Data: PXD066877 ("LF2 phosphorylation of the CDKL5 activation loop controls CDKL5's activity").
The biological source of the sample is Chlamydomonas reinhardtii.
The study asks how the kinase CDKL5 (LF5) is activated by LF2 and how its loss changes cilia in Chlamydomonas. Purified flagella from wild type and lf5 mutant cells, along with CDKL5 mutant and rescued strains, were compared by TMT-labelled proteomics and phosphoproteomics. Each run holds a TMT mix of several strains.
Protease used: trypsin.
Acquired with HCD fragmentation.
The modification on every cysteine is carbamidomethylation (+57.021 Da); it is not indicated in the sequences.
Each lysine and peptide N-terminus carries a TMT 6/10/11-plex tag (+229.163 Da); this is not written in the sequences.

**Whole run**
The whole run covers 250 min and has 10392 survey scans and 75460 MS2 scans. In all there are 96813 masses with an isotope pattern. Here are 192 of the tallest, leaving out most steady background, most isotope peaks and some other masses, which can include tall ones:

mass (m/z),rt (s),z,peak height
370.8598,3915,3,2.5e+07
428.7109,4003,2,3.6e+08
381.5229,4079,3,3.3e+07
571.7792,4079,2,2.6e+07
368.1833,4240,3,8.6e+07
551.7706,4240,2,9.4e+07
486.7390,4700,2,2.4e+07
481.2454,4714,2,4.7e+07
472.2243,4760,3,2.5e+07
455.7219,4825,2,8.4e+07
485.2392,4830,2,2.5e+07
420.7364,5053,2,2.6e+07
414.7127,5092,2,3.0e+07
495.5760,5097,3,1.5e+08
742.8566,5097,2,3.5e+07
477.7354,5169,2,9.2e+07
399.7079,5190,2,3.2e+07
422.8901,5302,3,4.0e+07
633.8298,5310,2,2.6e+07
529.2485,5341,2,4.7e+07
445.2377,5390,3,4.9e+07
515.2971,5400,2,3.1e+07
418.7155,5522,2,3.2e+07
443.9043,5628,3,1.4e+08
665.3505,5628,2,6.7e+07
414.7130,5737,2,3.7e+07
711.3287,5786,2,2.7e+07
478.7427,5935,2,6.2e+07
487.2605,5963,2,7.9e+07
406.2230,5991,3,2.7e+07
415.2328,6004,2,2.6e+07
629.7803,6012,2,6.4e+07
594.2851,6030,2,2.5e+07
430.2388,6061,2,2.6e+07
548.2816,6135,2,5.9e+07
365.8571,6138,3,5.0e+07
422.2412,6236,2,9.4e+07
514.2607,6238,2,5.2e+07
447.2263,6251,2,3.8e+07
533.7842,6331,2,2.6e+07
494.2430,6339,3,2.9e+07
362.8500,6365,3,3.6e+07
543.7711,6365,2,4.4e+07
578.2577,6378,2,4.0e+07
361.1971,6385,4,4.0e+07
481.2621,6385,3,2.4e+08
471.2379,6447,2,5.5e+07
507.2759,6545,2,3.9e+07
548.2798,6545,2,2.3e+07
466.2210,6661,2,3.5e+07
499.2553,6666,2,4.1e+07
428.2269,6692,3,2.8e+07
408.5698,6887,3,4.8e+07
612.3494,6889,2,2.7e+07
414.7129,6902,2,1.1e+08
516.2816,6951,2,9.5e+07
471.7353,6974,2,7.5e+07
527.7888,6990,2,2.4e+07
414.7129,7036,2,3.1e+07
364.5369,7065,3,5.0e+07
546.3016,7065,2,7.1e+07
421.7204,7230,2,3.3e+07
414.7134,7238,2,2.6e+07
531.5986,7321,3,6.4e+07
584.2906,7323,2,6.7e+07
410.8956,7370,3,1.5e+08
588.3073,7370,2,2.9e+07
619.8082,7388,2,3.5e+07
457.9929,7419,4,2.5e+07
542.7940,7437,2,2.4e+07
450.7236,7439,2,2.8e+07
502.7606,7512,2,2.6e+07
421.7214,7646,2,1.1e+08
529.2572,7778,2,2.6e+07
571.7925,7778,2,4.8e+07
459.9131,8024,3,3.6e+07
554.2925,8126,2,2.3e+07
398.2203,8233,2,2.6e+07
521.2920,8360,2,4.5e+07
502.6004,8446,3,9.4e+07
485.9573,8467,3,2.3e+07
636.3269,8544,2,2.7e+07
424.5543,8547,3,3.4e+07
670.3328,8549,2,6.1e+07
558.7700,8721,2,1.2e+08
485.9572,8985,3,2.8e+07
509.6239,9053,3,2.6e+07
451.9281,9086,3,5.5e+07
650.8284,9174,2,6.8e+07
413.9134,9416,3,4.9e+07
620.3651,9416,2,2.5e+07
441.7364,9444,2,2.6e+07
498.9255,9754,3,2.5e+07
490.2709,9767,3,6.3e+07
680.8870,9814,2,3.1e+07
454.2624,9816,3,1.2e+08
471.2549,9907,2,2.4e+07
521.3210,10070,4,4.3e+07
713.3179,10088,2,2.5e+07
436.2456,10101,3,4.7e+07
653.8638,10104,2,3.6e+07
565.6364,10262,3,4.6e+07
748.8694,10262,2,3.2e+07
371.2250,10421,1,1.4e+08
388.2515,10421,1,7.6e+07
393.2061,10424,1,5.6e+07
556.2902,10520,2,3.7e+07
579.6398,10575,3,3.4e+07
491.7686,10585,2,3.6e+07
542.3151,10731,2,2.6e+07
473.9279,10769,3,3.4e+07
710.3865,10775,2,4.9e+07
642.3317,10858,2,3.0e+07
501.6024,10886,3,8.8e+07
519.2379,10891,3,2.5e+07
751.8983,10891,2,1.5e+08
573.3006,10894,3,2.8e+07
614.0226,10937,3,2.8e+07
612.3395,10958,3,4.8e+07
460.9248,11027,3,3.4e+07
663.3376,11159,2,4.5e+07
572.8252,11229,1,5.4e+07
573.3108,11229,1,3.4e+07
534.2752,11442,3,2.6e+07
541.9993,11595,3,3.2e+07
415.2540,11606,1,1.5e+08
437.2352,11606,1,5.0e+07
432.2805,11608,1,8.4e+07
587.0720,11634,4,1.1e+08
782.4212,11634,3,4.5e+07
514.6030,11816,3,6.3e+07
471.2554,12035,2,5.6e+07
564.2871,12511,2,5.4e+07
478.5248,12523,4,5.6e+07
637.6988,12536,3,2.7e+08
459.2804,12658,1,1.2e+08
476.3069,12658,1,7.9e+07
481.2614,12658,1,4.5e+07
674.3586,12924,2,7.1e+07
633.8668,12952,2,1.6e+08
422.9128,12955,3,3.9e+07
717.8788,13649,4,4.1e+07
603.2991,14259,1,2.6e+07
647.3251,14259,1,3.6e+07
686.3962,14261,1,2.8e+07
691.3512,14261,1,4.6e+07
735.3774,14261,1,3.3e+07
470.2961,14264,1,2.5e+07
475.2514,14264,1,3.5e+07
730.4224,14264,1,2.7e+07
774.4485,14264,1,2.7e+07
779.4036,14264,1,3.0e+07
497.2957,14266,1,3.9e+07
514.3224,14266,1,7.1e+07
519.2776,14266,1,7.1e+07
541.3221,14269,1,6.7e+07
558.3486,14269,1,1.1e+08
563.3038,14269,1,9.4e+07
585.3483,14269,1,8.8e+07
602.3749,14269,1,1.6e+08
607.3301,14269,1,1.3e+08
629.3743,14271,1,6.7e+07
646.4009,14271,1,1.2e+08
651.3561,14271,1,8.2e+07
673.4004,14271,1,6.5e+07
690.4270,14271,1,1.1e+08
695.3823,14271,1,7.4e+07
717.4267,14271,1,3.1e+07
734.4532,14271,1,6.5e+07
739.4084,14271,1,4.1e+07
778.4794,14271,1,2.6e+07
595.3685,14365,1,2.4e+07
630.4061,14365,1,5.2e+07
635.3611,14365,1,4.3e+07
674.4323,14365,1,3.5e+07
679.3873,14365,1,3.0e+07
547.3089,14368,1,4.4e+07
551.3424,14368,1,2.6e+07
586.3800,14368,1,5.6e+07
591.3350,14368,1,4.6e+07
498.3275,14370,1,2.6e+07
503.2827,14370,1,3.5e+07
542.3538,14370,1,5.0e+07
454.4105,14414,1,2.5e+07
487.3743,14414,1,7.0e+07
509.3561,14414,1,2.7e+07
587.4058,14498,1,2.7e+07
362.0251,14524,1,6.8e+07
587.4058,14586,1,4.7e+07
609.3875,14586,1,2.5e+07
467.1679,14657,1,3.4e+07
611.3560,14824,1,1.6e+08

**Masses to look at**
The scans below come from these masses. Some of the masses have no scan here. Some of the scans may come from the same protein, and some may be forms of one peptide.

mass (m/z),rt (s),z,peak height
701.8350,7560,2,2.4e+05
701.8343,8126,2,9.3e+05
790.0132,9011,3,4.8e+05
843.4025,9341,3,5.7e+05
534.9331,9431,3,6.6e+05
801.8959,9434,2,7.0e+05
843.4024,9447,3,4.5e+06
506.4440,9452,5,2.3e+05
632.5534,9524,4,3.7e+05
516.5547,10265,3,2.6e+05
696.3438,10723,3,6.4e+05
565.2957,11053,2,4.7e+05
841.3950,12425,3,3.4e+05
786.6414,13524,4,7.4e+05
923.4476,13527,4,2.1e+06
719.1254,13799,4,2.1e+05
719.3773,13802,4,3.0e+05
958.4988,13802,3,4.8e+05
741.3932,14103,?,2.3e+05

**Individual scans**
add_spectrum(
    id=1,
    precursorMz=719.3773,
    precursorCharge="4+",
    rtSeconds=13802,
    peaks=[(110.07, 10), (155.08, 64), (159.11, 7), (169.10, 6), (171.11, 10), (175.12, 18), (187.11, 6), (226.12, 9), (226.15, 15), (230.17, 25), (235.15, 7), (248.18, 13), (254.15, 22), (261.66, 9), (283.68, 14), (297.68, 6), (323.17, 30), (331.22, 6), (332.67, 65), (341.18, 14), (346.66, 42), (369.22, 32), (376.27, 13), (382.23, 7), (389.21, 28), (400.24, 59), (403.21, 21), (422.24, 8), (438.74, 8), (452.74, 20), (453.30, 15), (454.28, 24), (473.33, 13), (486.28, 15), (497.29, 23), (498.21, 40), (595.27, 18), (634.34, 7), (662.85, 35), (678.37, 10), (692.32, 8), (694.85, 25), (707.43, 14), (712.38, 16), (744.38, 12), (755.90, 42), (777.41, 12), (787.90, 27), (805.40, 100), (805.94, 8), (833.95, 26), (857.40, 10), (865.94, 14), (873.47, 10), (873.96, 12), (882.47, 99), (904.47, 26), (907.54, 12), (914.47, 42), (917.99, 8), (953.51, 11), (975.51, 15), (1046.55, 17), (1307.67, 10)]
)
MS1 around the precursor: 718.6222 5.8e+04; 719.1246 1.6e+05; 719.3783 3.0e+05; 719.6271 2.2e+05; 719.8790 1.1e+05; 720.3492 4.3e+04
Assignments: y1 (175.12), y3 (369.22), y8²⁺ (486.28), y13²⁺ (694.85), y14²⁺ (744.38), y15²⁺ (787.90), y17²⁺ (865.94), y18²⁺ (914.47), b1 (331.22), b2 (498.21), b3 (595.27), b4 (692.32), b5 (805.40), b6 (904.47), b7 (975.51), b8 (1046.55), y8-CH4SO (907.54), y8-CH4SO²⁺ (454.28), y13-CH4SO²⁺ (662.85), y14-CH4SO²⁺ (712.38), y15-CH4SO²⁺ (755.90), y17-CH4SO²⁺ (833.95), y18-CH4SO²⁺ (882.47), b2-H3PO4 (400.24), b3-H3PO4 (497.29), b5-H3PO4 (707.43), a5 (777.41), int(APG) (226.12), int(PGV) (254.15), int(PGVS) (341.18), tag ion (230.17)
Proposed sequence: TS[Phospho]PPLVAAPGVSVGSGTDLVSM[Oxidation]RPPR at M+1
Probability: 99%
From: MYND-type domain-containing protein (CHLRE_02g087000v5, A0A2K3E0Z5)

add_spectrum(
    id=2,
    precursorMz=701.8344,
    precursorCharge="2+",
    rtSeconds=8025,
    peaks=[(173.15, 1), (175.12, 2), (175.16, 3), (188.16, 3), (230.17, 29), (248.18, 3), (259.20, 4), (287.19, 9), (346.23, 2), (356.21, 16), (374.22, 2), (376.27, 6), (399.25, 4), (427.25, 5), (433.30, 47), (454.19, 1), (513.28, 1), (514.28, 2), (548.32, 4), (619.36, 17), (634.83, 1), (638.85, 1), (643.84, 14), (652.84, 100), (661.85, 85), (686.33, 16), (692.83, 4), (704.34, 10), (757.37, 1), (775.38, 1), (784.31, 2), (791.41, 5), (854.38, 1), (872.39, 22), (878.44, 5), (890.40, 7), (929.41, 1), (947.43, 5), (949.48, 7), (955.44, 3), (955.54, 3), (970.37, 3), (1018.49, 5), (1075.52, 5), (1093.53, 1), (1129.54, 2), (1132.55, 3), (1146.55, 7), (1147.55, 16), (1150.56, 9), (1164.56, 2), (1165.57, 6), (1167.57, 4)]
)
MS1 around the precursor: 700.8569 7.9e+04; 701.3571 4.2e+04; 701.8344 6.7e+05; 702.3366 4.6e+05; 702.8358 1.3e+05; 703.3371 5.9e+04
Assignments: y1 (376.27), y2 (433.30), y3 (548.32), y4 (619.36), y6 (791.41), y7 (878.44), y8 (949.48), b1 (287.19), b2 (454.19), b6 (784.31), b8 (970.37), y9-H3PO4 (1018.49), b2-H3PO4 (356.21), b3-H3PO4 (427.25), b4-H3PO4 (514.28), b6-H3PO4 (686.33), b7-H3PO4 (757.37), b8-H3PO4 (872.39), b9-H3PO4 (929.41), a1 (259.20), precursor-H3PO4²⁺ (652.84), precursor-H2O²⁺ (692.83), tag ion (230.17)
Proposed sequence: GS[Phospho]ASGDADGK
Probability: 99%
From: MYND-type domain-containing protein (CHLRE_02g087000v5, A0A2K3E0Z5)

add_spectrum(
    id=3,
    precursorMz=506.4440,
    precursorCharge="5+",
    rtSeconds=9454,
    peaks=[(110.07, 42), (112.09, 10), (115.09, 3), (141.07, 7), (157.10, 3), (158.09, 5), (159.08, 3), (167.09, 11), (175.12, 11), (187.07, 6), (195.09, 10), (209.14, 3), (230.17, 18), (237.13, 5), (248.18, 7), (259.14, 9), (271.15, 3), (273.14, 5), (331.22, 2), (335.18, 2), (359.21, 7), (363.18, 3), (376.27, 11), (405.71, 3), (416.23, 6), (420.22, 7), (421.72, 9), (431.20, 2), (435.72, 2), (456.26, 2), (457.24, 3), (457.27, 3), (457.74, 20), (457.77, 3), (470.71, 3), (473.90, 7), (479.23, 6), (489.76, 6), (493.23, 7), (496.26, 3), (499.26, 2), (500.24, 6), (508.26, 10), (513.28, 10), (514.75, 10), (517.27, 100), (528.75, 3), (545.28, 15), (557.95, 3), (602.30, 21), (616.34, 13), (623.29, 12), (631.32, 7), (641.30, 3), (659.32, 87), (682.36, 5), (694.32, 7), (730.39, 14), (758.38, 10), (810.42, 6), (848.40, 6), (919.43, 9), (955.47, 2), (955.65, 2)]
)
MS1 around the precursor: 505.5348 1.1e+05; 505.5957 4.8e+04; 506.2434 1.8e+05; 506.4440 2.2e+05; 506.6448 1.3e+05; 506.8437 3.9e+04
Assignments: y1 (175.12), y4 (420.22), y5 (517.27), y5²⁺ (259.14), y6 (616.34), y8 (810.42), y8²⁺ (405.71), y10²⁺ (489.76), b1 (359.21), b2 (416.23), b3 (545.28), b4 (602.30), b5 (659.32), b6 (758.38), y1-NH3 (158.09), y5-H2O (499.26), y5-NH3 (500.24), b5-H2O (641.30), a1 (331.22), a5 (631.32), a6 (730.39), int(SA-H2O) (141.07), int(GV) (157.10), int(SA) (159.08), int(GH-CO) (167.09), int(GE) (187.07), int(GH) (195.09), int(HV-CO) (209.14), int(HV) (237.13), int(GGR) (271.15), int(PAGH) (363.18), immonium H (110.07), immonium R-NH3 (112.09), tag ion (230.17)
Proposed sequence: EGEGGVADGGRPGT[Phospho]PAGHVPSASR at M+1
Probability: 99%
From: MYND-type domain-containing protein (CHLRE_02g087000v5, A0A2K3E0Z5)

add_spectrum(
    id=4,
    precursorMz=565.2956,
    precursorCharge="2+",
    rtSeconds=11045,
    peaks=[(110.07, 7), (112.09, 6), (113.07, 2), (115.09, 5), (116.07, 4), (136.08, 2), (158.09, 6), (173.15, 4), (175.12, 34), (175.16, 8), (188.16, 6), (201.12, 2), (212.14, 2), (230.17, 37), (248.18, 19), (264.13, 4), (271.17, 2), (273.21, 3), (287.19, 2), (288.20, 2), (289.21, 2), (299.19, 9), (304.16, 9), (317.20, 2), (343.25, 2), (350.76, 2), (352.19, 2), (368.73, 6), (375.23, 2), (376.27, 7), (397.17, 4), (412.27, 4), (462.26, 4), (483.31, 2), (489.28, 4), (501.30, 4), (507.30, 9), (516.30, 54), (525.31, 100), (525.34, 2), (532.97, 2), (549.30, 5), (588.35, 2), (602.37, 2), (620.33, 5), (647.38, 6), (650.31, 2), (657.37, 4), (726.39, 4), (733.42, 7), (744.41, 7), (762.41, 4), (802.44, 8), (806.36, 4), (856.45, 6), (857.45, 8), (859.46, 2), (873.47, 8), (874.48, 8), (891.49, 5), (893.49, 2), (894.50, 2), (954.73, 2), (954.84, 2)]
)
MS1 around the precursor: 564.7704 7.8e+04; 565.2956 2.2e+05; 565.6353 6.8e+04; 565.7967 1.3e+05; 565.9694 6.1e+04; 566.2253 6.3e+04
Assignments: y1 (175.12), y2 (288.20), y3 (375.23), y4 (462.26), y5 (549.30), y6 (620.33), y7 (733.42), b1 (397.17), y1-NH3 (158.09), y2-NH3 (271.17), b2-H3PO4 (412.27), b3-H3PO4 (483.31), b4-H2O (650.31), b5-H3PO4 (657.37), b6-H3PO4 (744.41), precursor-H3PO4²⁺ (516.30), immonium R-NH3 (112.09), tag ion (230.17)
Proposed sequence: S[Phospho]LASSSIR
Probability: 99%
From: MYND-type domain-containing protein (CHLRE_02g087000v5, A0A2K3E0Z5)

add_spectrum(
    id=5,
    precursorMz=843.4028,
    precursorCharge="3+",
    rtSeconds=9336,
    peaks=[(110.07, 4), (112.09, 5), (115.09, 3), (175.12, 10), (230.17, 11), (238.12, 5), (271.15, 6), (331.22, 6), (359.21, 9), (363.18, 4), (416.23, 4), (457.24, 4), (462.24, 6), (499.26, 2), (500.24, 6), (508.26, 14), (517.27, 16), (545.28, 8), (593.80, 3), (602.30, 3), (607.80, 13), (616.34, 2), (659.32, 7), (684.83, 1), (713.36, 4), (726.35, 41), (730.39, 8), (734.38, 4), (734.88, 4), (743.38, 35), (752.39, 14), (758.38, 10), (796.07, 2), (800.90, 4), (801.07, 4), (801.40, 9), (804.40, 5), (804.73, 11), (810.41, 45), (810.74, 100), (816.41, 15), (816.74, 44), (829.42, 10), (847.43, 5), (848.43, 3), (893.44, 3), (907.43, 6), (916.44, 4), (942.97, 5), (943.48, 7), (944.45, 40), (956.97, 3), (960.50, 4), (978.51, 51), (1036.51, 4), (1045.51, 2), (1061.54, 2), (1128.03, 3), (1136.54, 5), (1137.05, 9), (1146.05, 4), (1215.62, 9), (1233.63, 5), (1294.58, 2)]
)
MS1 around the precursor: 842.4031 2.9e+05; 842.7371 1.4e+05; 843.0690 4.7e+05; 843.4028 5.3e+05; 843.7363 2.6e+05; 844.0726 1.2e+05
Assignments: y1 (175.12), y5 (517.27), y6 (616.34), y10 (978.51), b1 (359.21), b2 (416.23), b3 (545.28), b4 (602.30), b5 (659.32), b6 (758.38), b7 (829.42), b8 (944.45), b11²⁺ (607.80), b13²⁺ (684.83), y5-H2O (499.26), y5-NH3 (500.24), y10-H2O (960.50), y11-H3PO4 (1061.54), y13-H3PO4 (1215.62), y16-H3PO4²⁺ (743.38), y17-H3PO4²⁺ (800.90), y21-H3PO4²⁺ (942.97), b14-H3PO4²⁺ (726.35), b18-H3PO4²⁺ (907.43), b19-H3PO4²⁺ (956.97), a1 (331.22), a6 (730.39), int(GGR) (271.15), int(PAGH) (363.18), int(PAGHV) (462.24), immonium H (110.07), immonium R-NH3 (112.09), tag ion (230.17), y17-H3PO4²⁺ 13C (801.40), y21-H3PO4²⁺ 13C (943.48)
Proposed sequence: EGEGGVADGGRPGT[Phospho]PAGHVPSASR at M+1
Probability: 99%
From: MYND-type domain-containing protein (CHLRE_02g087000v5, A0A2K3E0Z5)

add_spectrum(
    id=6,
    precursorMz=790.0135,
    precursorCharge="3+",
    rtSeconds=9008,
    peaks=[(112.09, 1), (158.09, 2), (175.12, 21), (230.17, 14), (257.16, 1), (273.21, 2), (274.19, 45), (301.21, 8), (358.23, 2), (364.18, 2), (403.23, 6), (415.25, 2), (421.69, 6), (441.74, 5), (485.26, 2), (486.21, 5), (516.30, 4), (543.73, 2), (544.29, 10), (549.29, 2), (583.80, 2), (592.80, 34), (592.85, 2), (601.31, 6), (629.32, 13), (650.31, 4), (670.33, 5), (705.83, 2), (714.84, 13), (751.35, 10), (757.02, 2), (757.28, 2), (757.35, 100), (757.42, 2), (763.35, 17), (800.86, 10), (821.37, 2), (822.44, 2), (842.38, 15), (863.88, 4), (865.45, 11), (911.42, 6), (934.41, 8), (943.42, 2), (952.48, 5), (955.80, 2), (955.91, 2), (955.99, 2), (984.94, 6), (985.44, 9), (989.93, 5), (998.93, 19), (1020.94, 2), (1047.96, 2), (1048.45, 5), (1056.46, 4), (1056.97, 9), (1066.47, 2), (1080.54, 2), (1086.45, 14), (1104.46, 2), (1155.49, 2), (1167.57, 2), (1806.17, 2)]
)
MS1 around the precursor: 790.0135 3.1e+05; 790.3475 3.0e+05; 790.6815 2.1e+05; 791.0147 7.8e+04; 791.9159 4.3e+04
Assignments: y1 (175.12), y2 (274.19), y3 (403.23), y5 (629.32), y7²⁺ (441.74), y8²⁺ (485.26), y10²⁺ (549.29), y11²⁺ (592.80), y12²⁺ (650.31), y13²⁺ (714.84), y15²⁺ (800.86), b1 (301.21), b2 (358.23), b3 (415.25), b4 (544.29), b5 (601.31), y1-NH3 (158.09), y2-NH3 (257.16), y7-NH3 (865.45), y8-NH3 (952.48), y10-NH3 (1080.54), y11-NH3 (1167.57), y11-H2O²⁺ (583.80), y13-H2O²⁺ (705.83), y17-H3PO4²⁺ (863.88), b6-H3PO4 (670.33), b8-H3PO4 (842.38), b10-H3PO4 (1086.45), b16-H3PO4²⁺ (821.37), b18-H3PO4²⁺ (934.41), b19-H3PO4²⁺ (998.93), a1 (273.21), a4 (516.30), precursor-H3PO4³⁺ (757.35), immonium R-NH3 (112.09), tag ion (230.17)
Proposed sequence: AGGEGS[Phospho]GDEDSGASPRPEEVR
Probability: 99%
From: MYND-type domain-containing protein (CHLRE_02g087000v5, A0A2K3E0Z5)

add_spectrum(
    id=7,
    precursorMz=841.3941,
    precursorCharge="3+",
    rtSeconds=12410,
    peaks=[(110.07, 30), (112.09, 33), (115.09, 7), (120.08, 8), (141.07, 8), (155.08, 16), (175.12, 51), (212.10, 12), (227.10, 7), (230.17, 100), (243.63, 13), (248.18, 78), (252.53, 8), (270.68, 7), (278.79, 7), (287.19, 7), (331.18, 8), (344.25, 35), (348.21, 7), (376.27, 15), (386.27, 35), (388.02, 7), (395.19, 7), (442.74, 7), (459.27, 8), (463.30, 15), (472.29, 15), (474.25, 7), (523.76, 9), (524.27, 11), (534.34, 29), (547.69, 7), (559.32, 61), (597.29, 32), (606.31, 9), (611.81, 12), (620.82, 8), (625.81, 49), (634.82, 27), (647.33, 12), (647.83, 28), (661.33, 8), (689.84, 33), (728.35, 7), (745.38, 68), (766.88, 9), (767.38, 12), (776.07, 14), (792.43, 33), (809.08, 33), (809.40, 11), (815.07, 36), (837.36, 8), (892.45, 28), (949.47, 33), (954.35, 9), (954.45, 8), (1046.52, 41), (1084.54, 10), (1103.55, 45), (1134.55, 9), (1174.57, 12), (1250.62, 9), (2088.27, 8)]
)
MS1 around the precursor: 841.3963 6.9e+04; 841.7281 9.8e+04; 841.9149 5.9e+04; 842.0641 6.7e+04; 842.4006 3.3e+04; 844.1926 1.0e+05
Assignments: y1 (175.12), y4 (472.29), y5 (559.32), y7 (745.38), y8 (892.45), y9 (949.47), y10 (1046.52), y10²⁺ (523.76), y11 (1103.55), y12 (1174.57), b1 (386.27), b3²⁺ (270.68), y7-NH3 (728.35), b14-H3PO4²⁺ (597.29), b15-H3PO4 (1250.62), b15-H3PO4²⁺ (625.81), b16-H3PO4²⁺ (661.33), b17-H3PO4²⁺ (689.84), b19-H3PO4²⁺ (766.88), int(PG) (155.08), int(GPG) (212.10), immonium R-NH3 (112.09), immonium F (120.08), tag ion (230.17), y10²⁺ 13C (524.27), b19-H3PO4²⁺ 13C (767.38)
Proposed sequence: RPGS[Phospho]GGGGAGGGGGGAGPGFGESPSLR
Probability: 90%
From: Uncharacterized protein (CHLRE_01g043650v5, A0A2K3E7K0)

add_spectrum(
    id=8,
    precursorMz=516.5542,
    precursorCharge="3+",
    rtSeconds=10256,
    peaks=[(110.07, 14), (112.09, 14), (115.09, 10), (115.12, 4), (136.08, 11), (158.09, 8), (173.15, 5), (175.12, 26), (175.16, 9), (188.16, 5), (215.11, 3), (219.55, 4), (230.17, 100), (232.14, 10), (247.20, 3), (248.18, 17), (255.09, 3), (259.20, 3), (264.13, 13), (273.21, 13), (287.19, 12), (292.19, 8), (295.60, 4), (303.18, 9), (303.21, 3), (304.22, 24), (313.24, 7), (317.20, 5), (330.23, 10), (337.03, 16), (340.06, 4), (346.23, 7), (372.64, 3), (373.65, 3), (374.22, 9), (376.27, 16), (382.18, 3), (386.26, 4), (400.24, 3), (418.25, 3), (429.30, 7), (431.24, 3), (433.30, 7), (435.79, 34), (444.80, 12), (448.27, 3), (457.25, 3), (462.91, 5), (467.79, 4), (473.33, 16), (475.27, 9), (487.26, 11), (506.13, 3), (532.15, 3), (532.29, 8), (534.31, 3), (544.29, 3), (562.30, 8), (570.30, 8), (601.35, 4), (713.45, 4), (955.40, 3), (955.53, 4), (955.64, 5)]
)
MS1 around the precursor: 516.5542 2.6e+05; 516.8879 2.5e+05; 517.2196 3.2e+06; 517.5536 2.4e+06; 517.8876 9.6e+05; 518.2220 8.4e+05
Assignments: y1 (175.12), y2 (303.18), y4 (487.26), b1 (287.19), b3 (431.24), y1-NH3 (158.09), a1 (259.20), immonium R-NH3 (112.09), tag ion (230.17)
Proposed sequence: GGSQS[Phospho]APS[Phospho]SPQR
Probability: 35%
Could also be: GGSQS[Phospho]APSS[Phospho]PQR - 5%; none of these - 60%
From: ATPase AAA-type core domain-containing protein (CHLRE_07g347550v5, A0A2K3DL14), if the peptide is right

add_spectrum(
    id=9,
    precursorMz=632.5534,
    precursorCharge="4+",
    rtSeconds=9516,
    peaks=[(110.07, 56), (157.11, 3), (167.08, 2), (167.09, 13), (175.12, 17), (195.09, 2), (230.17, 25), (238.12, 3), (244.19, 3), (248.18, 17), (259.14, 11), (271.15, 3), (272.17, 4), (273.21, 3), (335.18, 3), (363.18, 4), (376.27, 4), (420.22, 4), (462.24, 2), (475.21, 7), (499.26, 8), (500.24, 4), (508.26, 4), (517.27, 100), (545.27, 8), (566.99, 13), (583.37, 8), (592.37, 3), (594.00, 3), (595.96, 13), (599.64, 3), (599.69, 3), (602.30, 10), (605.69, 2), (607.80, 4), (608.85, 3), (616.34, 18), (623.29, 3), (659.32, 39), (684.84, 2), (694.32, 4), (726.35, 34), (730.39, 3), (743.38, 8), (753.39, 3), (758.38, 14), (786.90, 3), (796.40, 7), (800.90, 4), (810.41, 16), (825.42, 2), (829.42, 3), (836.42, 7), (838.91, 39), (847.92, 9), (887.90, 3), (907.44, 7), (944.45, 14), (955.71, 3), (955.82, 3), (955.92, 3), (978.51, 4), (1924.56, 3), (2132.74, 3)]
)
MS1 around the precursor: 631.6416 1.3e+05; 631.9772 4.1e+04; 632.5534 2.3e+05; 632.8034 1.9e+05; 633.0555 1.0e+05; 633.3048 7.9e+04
Assignments: y1 (175.12), y4 (420.22), y5 (517.27), y5²⁺ (259.14), y6 (616.34), y7 (753.39), y10 (978.51), b3 (545.27), b4 (602.30), b5 (659.32), b6 (758.38), b7 (829.42), b8 (944.45), b11²⁺ (607.80), b13²⁺ (684.84), b17²⁺ (887.90), y1-H2O (157.11), y5-H2O (499.26), y5-NH3 (500.24), y16-H3PO4²⁺ (743.38), y17-H3PO4²⁺ (800.90), y18-H3PO4²⁺ (836.42), b14-H3PO4²⁺ (726.35), b17-H3PO4²⁺ (838.91), b18-H3PO4²⁺ (907.44), a6 (730.39), int(GH-CO) (167.09), int(GH) (195.09), int(GGR) (271.15), int(PAGH) (363.18), int(PAGHV) (462.24), immonium H (110.07), tag ion (230.17)
Proposed sequence: EGEGGVADGGRPGT[Phospho]PAGHVPSASR
Probability: 99%
From: MYND-type domain-containing protein (CHLRE_02g087000v5, A0A2K3E0Z5)

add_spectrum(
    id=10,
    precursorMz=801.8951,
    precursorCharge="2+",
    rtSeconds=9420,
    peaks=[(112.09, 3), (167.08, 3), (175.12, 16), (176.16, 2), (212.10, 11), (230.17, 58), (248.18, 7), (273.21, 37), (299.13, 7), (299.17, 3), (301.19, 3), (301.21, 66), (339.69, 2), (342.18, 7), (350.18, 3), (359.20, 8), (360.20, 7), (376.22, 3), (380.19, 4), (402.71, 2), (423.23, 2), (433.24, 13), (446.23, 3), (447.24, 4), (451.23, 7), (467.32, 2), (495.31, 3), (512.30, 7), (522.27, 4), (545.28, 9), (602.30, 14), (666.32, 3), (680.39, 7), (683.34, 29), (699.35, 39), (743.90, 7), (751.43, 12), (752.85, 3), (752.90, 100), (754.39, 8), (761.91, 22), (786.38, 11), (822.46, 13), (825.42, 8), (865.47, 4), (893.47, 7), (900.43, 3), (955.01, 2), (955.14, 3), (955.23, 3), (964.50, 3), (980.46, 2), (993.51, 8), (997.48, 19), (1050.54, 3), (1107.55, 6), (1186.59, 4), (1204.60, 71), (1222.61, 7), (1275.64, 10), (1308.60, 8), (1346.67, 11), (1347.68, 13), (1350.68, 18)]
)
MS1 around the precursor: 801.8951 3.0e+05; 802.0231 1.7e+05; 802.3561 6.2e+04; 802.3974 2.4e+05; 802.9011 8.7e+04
Assignments: y1 (175.12), y3 (359.20), y4 (446.23), b1 (301.21), b4 (512.30), b6 (680.39), b7 (751.43), b8 (822.46), y3-NH3 (342.18), y7-H3PO4 (683.34), y8-H3PO4 (754.39), y9-H3PO4 (825.42), y11-H3PO4 (993.51), y12-H3PO4 (1050.54), y13-H3PO4 (1107.55), y14-H3PO4 (1204.60), a1 (273.21), precursor-H3PO4²⁺ (752.90), int(PGG) (212.10), int(PGGPA) (380.19), int(PGGPAA) (451.23), immonium R-NH3 (112.09), tag ion (230.17)
Proposed sequence: APGGPAAAPS[Phospho]ASPSR
Probability: 90%
Could also be: APGGPAAAPSAS[Phospho]PSR - 10%
From: MYND-type domain-containing protein (CHLRE_02g087000v5, A0A2K3E0Z5)

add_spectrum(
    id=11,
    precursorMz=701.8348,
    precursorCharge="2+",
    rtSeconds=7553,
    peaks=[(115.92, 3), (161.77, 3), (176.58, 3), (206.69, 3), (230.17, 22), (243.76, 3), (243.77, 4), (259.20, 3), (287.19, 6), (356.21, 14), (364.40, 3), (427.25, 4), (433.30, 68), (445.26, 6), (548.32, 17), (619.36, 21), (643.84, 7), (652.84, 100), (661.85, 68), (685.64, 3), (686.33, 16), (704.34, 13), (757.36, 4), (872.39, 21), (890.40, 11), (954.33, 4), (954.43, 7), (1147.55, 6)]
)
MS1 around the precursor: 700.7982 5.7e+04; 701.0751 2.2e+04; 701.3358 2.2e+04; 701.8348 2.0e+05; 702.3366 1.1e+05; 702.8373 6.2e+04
Same precursor as scan 2, but 8 min earlier. A modification may sit on another residue here, which would move the fragments between the two sites. Shared peaks include scan 2's b1, y2, y3 and y4.
Assignments: y2 (433.30), y3 (548.32), y4 (619.36), b1 (287.19), b3 (445.26), b2-H2O (356.21), b3-H2O (427.25), b6-H3PO4 (686.33), b7-H3PO4 (757.36), b8-H3PO4 (872.39), a1 (259.20), precursor-H3PO4²⁺ (652.84), tag ion (230.17)
Proposed sequence: GSAS[Phospho]GDADGK
Probability: 60%
Could also be: GS[Phospho]ASGDADGK - 40%
From: MYND-type domain-containing protein (CHLRE_02g087000v5, A0A2K3E0Z5)

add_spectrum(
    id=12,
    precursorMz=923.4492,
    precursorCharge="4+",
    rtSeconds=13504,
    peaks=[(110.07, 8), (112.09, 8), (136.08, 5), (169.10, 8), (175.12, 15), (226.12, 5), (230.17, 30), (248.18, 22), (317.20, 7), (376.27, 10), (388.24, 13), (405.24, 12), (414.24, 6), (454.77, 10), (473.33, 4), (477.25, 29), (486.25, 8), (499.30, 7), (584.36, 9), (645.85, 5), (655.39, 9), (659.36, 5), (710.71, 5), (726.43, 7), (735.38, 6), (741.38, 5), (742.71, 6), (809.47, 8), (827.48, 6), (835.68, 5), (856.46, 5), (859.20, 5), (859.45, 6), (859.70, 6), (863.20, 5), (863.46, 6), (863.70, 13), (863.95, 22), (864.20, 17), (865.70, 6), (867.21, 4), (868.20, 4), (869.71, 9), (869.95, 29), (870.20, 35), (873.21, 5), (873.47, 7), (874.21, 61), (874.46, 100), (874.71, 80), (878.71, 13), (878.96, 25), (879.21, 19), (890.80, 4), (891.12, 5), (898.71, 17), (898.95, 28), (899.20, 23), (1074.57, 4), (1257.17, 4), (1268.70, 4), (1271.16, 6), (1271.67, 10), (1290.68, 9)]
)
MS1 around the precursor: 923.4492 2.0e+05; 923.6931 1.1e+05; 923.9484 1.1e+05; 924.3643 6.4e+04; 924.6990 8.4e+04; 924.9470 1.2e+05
Assignments: none made
Proposed sequence: no reliable match

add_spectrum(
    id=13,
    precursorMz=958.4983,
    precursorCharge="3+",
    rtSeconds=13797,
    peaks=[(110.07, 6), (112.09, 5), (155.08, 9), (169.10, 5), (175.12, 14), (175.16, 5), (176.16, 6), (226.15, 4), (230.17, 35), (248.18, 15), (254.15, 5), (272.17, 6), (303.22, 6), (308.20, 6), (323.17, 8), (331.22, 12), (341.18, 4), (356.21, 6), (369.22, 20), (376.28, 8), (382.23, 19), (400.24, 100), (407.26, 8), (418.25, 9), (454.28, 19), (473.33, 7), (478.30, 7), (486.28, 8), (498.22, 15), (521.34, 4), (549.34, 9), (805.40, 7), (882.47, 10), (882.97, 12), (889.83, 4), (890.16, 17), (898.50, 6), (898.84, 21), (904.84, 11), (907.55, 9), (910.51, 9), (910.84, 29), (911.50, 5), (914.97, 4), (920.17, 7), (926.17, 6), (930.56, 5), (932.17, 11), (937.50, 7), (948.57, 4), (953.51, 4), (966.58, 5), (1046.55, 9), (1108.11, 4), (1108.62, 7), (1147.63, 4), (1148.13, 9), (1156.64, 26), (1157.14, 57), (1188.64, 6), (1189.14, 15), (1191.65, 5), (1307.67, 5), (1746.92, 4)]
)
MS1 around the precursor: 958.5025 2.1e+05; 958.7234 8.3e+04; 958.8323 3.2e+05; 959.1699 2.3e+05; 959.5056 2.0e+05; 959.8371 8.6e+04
Assignments: y1 (175.12), y2 (272.17), y3 (369.22), y8²⁺ (486.28), y24²⁺ (1188.64), b1 (331.22), b2 (498.22), b5 (805.40), b8 (1046.55), y8-CH4SO (907.55), y8-CH4SO²⁺ (454.28), y24-CH4SO²⁺ (1156.64), b2-H3PO4 (400.24), b8-H3PO4 (948.57), a1 (303.22), int(PGV) (254.15), int(PPL) (308.20), int(PGVS) (341.18), int(PPLV) (407.26), int(PPLVA) (478.30), int(PPLVAA) (549.34), immonium R-NH3 (112.09), tag ion (230.17), y24-CH4SO²⁺ 13C (1157.14), y24²⁺ 13C (1189.14)
Proposed sequence: TS[Phospho]PPLVAAPGVSVGSGTDLVSM[Oxidation]RPPR
Probability: 90%
From: MYND-type domain-containing protein (CHLRE_02g087000v5, A0A2K3E0Z5)

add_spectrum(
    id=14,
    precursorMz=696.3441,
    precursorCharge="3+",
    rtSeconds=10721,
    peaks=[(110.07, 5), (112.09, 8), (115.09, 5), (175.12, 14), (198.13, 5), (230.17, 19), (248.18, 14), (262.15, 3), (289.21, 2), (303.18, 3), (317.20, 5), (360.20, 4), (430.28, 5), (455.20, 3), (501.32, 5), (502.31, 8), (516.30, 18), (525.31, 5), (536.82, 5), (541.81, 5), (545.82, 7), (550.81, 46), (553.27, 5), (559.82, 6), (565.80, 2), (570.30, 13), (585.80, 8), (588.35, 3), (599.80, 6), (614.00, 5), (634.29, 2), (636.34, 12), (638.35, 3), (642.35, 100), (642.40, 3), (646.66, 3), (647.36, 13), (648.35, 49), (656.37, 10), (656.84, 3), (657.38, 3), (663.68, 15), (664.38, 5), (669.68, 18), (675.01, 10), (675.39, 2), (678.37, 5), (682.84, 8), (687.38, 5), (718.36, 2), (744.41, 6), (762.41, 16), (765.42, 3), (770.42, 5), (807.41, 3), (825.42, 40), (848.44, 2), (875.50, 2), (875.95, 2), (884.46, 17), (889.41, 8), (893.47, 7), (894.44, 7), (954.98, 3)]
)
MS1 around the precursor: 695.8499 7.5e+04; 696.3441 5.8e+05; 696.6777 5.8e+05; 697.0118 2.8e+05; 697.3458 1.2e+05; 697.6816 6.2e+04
Assignments: y1 (175.12), y2 (303.18), y5 (634.29), y8 (889.41), b1 (317.20), b2 (430.28), b3 (501.32), b4 (588.35), b5 (675.39), b6 (762.41), b7 (875.50), b8²⁺ (516.30), b9²⁺ (599.80), y5-CH4SO (570.30), y8-CH4SO (825.42), b5-H2O (657.38), b6-H2O (744.41), b9-H3PO4²⁺ (550.81), b11-H2O²⁺ (682.84), b12-H3PO4²⁺ (678.37), b12-H2O²⁺ (718.36), b14-H3PO4²⁺ (770.42), a1 (289.21), precursor-H3PO4³⁺ (663.68), precursor-CH4SO³⁺ (675.01), immonium R-NH3 (112.09), tag ion (230.17)
Proposed sequence: SLASSSIRS[Phospho]PSAPSM[Oxidation]QR
Probability: 99%
From: MYND-type domain-containing protein (CHLRE_02g087000v5, A0A2K3E0Z5)

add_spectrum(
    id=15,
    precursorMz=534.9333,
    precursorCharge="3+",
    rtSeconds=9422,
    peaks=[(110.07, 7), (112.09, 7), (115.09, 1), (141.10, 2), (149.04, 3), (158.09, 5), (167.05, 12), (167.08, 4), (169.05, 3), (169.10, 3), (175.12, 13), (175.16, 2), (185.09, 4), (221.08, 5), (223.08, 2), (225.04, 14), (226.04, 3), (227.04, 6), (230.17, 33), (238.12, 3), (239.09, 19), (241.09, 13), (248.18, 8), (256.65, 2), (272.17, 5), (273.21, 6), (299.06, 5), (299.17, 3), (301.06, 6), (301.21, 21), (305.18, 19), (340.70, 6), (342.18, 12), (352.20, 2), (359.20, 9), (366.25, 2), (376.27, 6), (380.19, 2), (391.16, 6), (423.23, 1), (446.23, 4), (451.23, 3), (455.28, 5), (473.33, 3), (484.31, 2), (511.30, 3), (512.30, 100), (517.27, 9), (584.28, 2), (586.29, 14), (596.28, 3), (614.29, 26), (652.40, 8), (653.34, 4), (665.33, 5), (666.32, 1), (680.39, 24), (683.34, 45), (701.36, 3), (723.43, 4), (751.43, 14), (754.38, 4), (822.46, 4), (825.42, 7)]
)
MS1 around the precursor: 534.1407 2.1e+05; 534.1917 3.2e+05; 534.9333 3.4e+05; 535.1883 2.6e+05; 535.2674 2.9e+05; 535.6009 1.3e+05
Same neutral mass as scan 10, in a different charge state and at about the same time. The peaks in common include that scan's b1, b4, b6, b7, b8, y1, y3 and y4.
Assignments: y1 (175.12), y3 (359.20), y4 (446.23), y5 (517.27), y7²⁺ (391.16), b1 (301.21), b3 (455.28), b4 (512.30), b6 (680.39), b7 (751.43), b8 (822.46), y1-NH3 (158.09), y3-NH3 (342.18), y6-H3PO4 (586.29), y7-H3PO4 (683.34), y8-H3PO4 (754.38), y9-H3PO4 (825.42), a1 (273.21), a4 (484.31), a6 (652.40), a7 (723.43), int(PA-CO) (141.10), int(SP-H2O) (167.08), int(PA) (169.10), int(SP) (185.09), int(PGGPA) (380.19), int(PGGPAA) (451.23), immonium R-NH3 (112.09), tag ion (230.17)
Proposed sequence: APGGPAAAPS[Phospho]ASPSR
Probability: 98%
From: MYND-type domain-containing protein (CHLRE_02g087000v5, A0A2K3E0Z5)

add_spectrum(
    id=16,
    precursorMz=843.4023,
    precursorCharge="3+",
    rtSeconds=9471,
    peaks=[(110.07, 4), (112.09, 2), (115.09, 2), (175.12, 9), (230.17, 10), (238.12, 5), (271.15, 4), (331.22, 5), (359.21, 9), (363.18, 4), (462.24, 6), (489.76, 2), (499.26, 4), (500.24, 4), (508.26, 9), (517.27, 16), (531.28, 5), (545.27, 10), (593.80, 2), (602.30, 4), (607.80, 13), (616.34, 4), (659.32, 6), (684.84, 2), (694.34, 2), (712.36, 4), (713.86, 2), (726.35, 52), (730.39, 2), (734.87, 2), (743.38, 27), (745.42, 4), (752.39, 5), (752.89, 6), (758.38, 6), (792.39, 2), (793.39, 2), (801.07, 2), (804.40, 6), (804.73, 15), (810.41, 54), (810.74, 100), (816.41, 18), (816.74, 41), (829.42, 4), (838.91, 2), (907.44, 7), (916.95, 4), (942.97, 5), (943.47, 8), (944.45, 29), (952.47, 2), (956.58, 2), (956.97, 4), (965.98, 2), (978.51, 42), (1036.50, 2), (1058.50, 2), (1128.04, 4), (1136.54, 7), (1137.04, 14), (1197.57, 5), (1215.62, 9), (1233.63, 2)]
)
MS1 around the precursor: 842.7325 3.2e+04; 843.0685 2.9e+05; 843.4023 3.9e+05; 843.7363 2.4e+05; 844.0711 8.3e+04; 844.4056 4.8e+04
Assignments: y1 (175.12), y5 (517.27), y6 (616.34), y10 (978.51), y10²⁺ (489.76), b1 (359.21), b3 (545.27), b4 (602.30), b5 (659.32), b6 (758.38), b7 (829.42), b8 (944.45), b10 (1058.50), b11²⁺ (607.80), b13²⁺ (684.84), y5-H2O (499.26), y5-NH3 (500.24), y8-NH3 (793.39), y11-H3PO4²⁺ (531.28), y13-H3PO4 (1215.62), y16-H3PO4²⁺ (743.38), y21-H3PO4²⁺ (942.97), b11-NH3 (1197.57), b14-H3PO4²⁺ (726.35), b17-H3PO4²⁺ (838.91), b18-H3PO4²⁺ (907.44), b19-H3PO4²⁺ (956.97), a1 (331.22), a6 (730.39), precursor-H3PO4³⁺ (810.41), int(GGR) (271.15), int(PAGH) (363.18), int(PAGHV) (462.24), immonium H (110.07), immonium R-NH3 (112.09), tag ion (230.17), precursor-H3PO4³⁺ 13C (810.74), y21-H3PO4²⁺ 13C (943.47)
Proposed sequence: EGEGGVADGGRPGT[Phospho]PAGHVPSASR at M+1
Probability: 99%
From: MYND-type domain-containing protein (CHLRE_02g087000v5, A0A2K3E0Z5)

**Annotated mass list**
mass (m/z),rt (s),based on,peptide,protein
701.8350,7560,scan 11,GSAS[Phospho]GDADGK (site uncertain),MYND-type domain-containing protein (A0A2K3E0Z5)
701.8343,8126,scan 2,GS[Phospho]ASGDADGK,MYND-type domain-containing protein (A0A2K3E0Z5)
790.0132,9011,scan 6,AGGEGS[Phospho]GDEDSGASPRPEEVR,MYND-type domain-containing protein (A0A2K3E0Z5)
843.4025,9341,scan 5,EGEGGVADGGRPGT[Phospho]PAGHVPSASR at M+1,MYND-type domain-containing protein (A0A2K3E0Z5)
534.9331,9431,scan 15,APGGPAAAPS[Phospho]ASPSR,MYND-type domain-containing protein (A0A2K3E0Z5)
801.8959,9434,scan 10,APGGPAAAPS[Phospho]ASPSR (site uncertain),MYND-type domain-containing protein (A0A2K3E0Z5)
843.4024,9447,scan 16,EGEGGVADGGRPGT[Phospho]PAGHVPSASR at M+1,MYND-type domain-containing protein (A0A2K3E0Z5)
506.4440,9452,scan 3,EGEGGVADGGRPGT[Phospho]PAGHVPSASR at M+1,MYND-type domain-containing protein (A0A2K3E0Z5)
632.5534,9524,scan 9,EGEGGVADGGRPGT[Phospho]PAGHVPSASR,MYND-type domain-containing protein (A0A2K3E0Z5)
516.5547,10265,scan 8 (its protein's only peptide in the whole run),GGSQS[Phospho]APS[Phospho]SPQR (only a guess),"ATPase AAA-type core domain-containing protein (A0A2K3DL14), if the peptide is right (rests on one peptide)"
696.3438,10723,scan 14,SLASSSIRS[Phospho]PSAPSM[Oxidation]QR,MYND-type domain-containing protein (A0A2K3E0Z5)
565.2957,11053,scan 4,S[Phospho]LASSSIR,MYND-type domain-containing protein (A0A2K3E0Z5)
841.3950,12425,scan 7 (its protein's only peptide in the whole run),RPGS[Phospho]GGGGAGGGGGGAGPGFGESPSLR,Uncharacterized protein (A0A2K3E7K0) (rests on one peptide)
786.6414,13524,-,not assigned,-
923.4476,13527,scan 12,not assigned,-
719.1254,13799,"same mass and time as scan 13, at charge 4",TS[Phospho]PPLVAAPGVSVGSGTDLVSM[Oxidation]RPPR,MYND-type domain-containing protein (A0A2K3E0Z5)
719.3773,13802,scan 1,TS[Phospho]PPLVAAPGVSVGSGTDLVSM[Oxidation]RPPR at M+1,MYND-type domain-containing protein (A0A2K3E0Z5)
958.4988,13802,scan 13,TS[Phospho]PPLVAAPGVSVGSGTDLVSM[Oxidation]RPPR,MYND-type domain-containing protein (A0A2K3E0Z5)
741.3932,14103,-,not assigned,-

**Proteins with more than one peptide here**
- Scans 1, 2, 3, 4, 5, 6, 9, 10, 11, 13, 14, 15 and 16: 7 peptides of MYND-type domain-containing protein (CHLRE_02g087000v5, A0A2K3E0Z5). These scans cover residues 113-127, 373-393, 1048-1071, 1469-1478, 1548-1564 and 2209-2234 of its 2242 residues.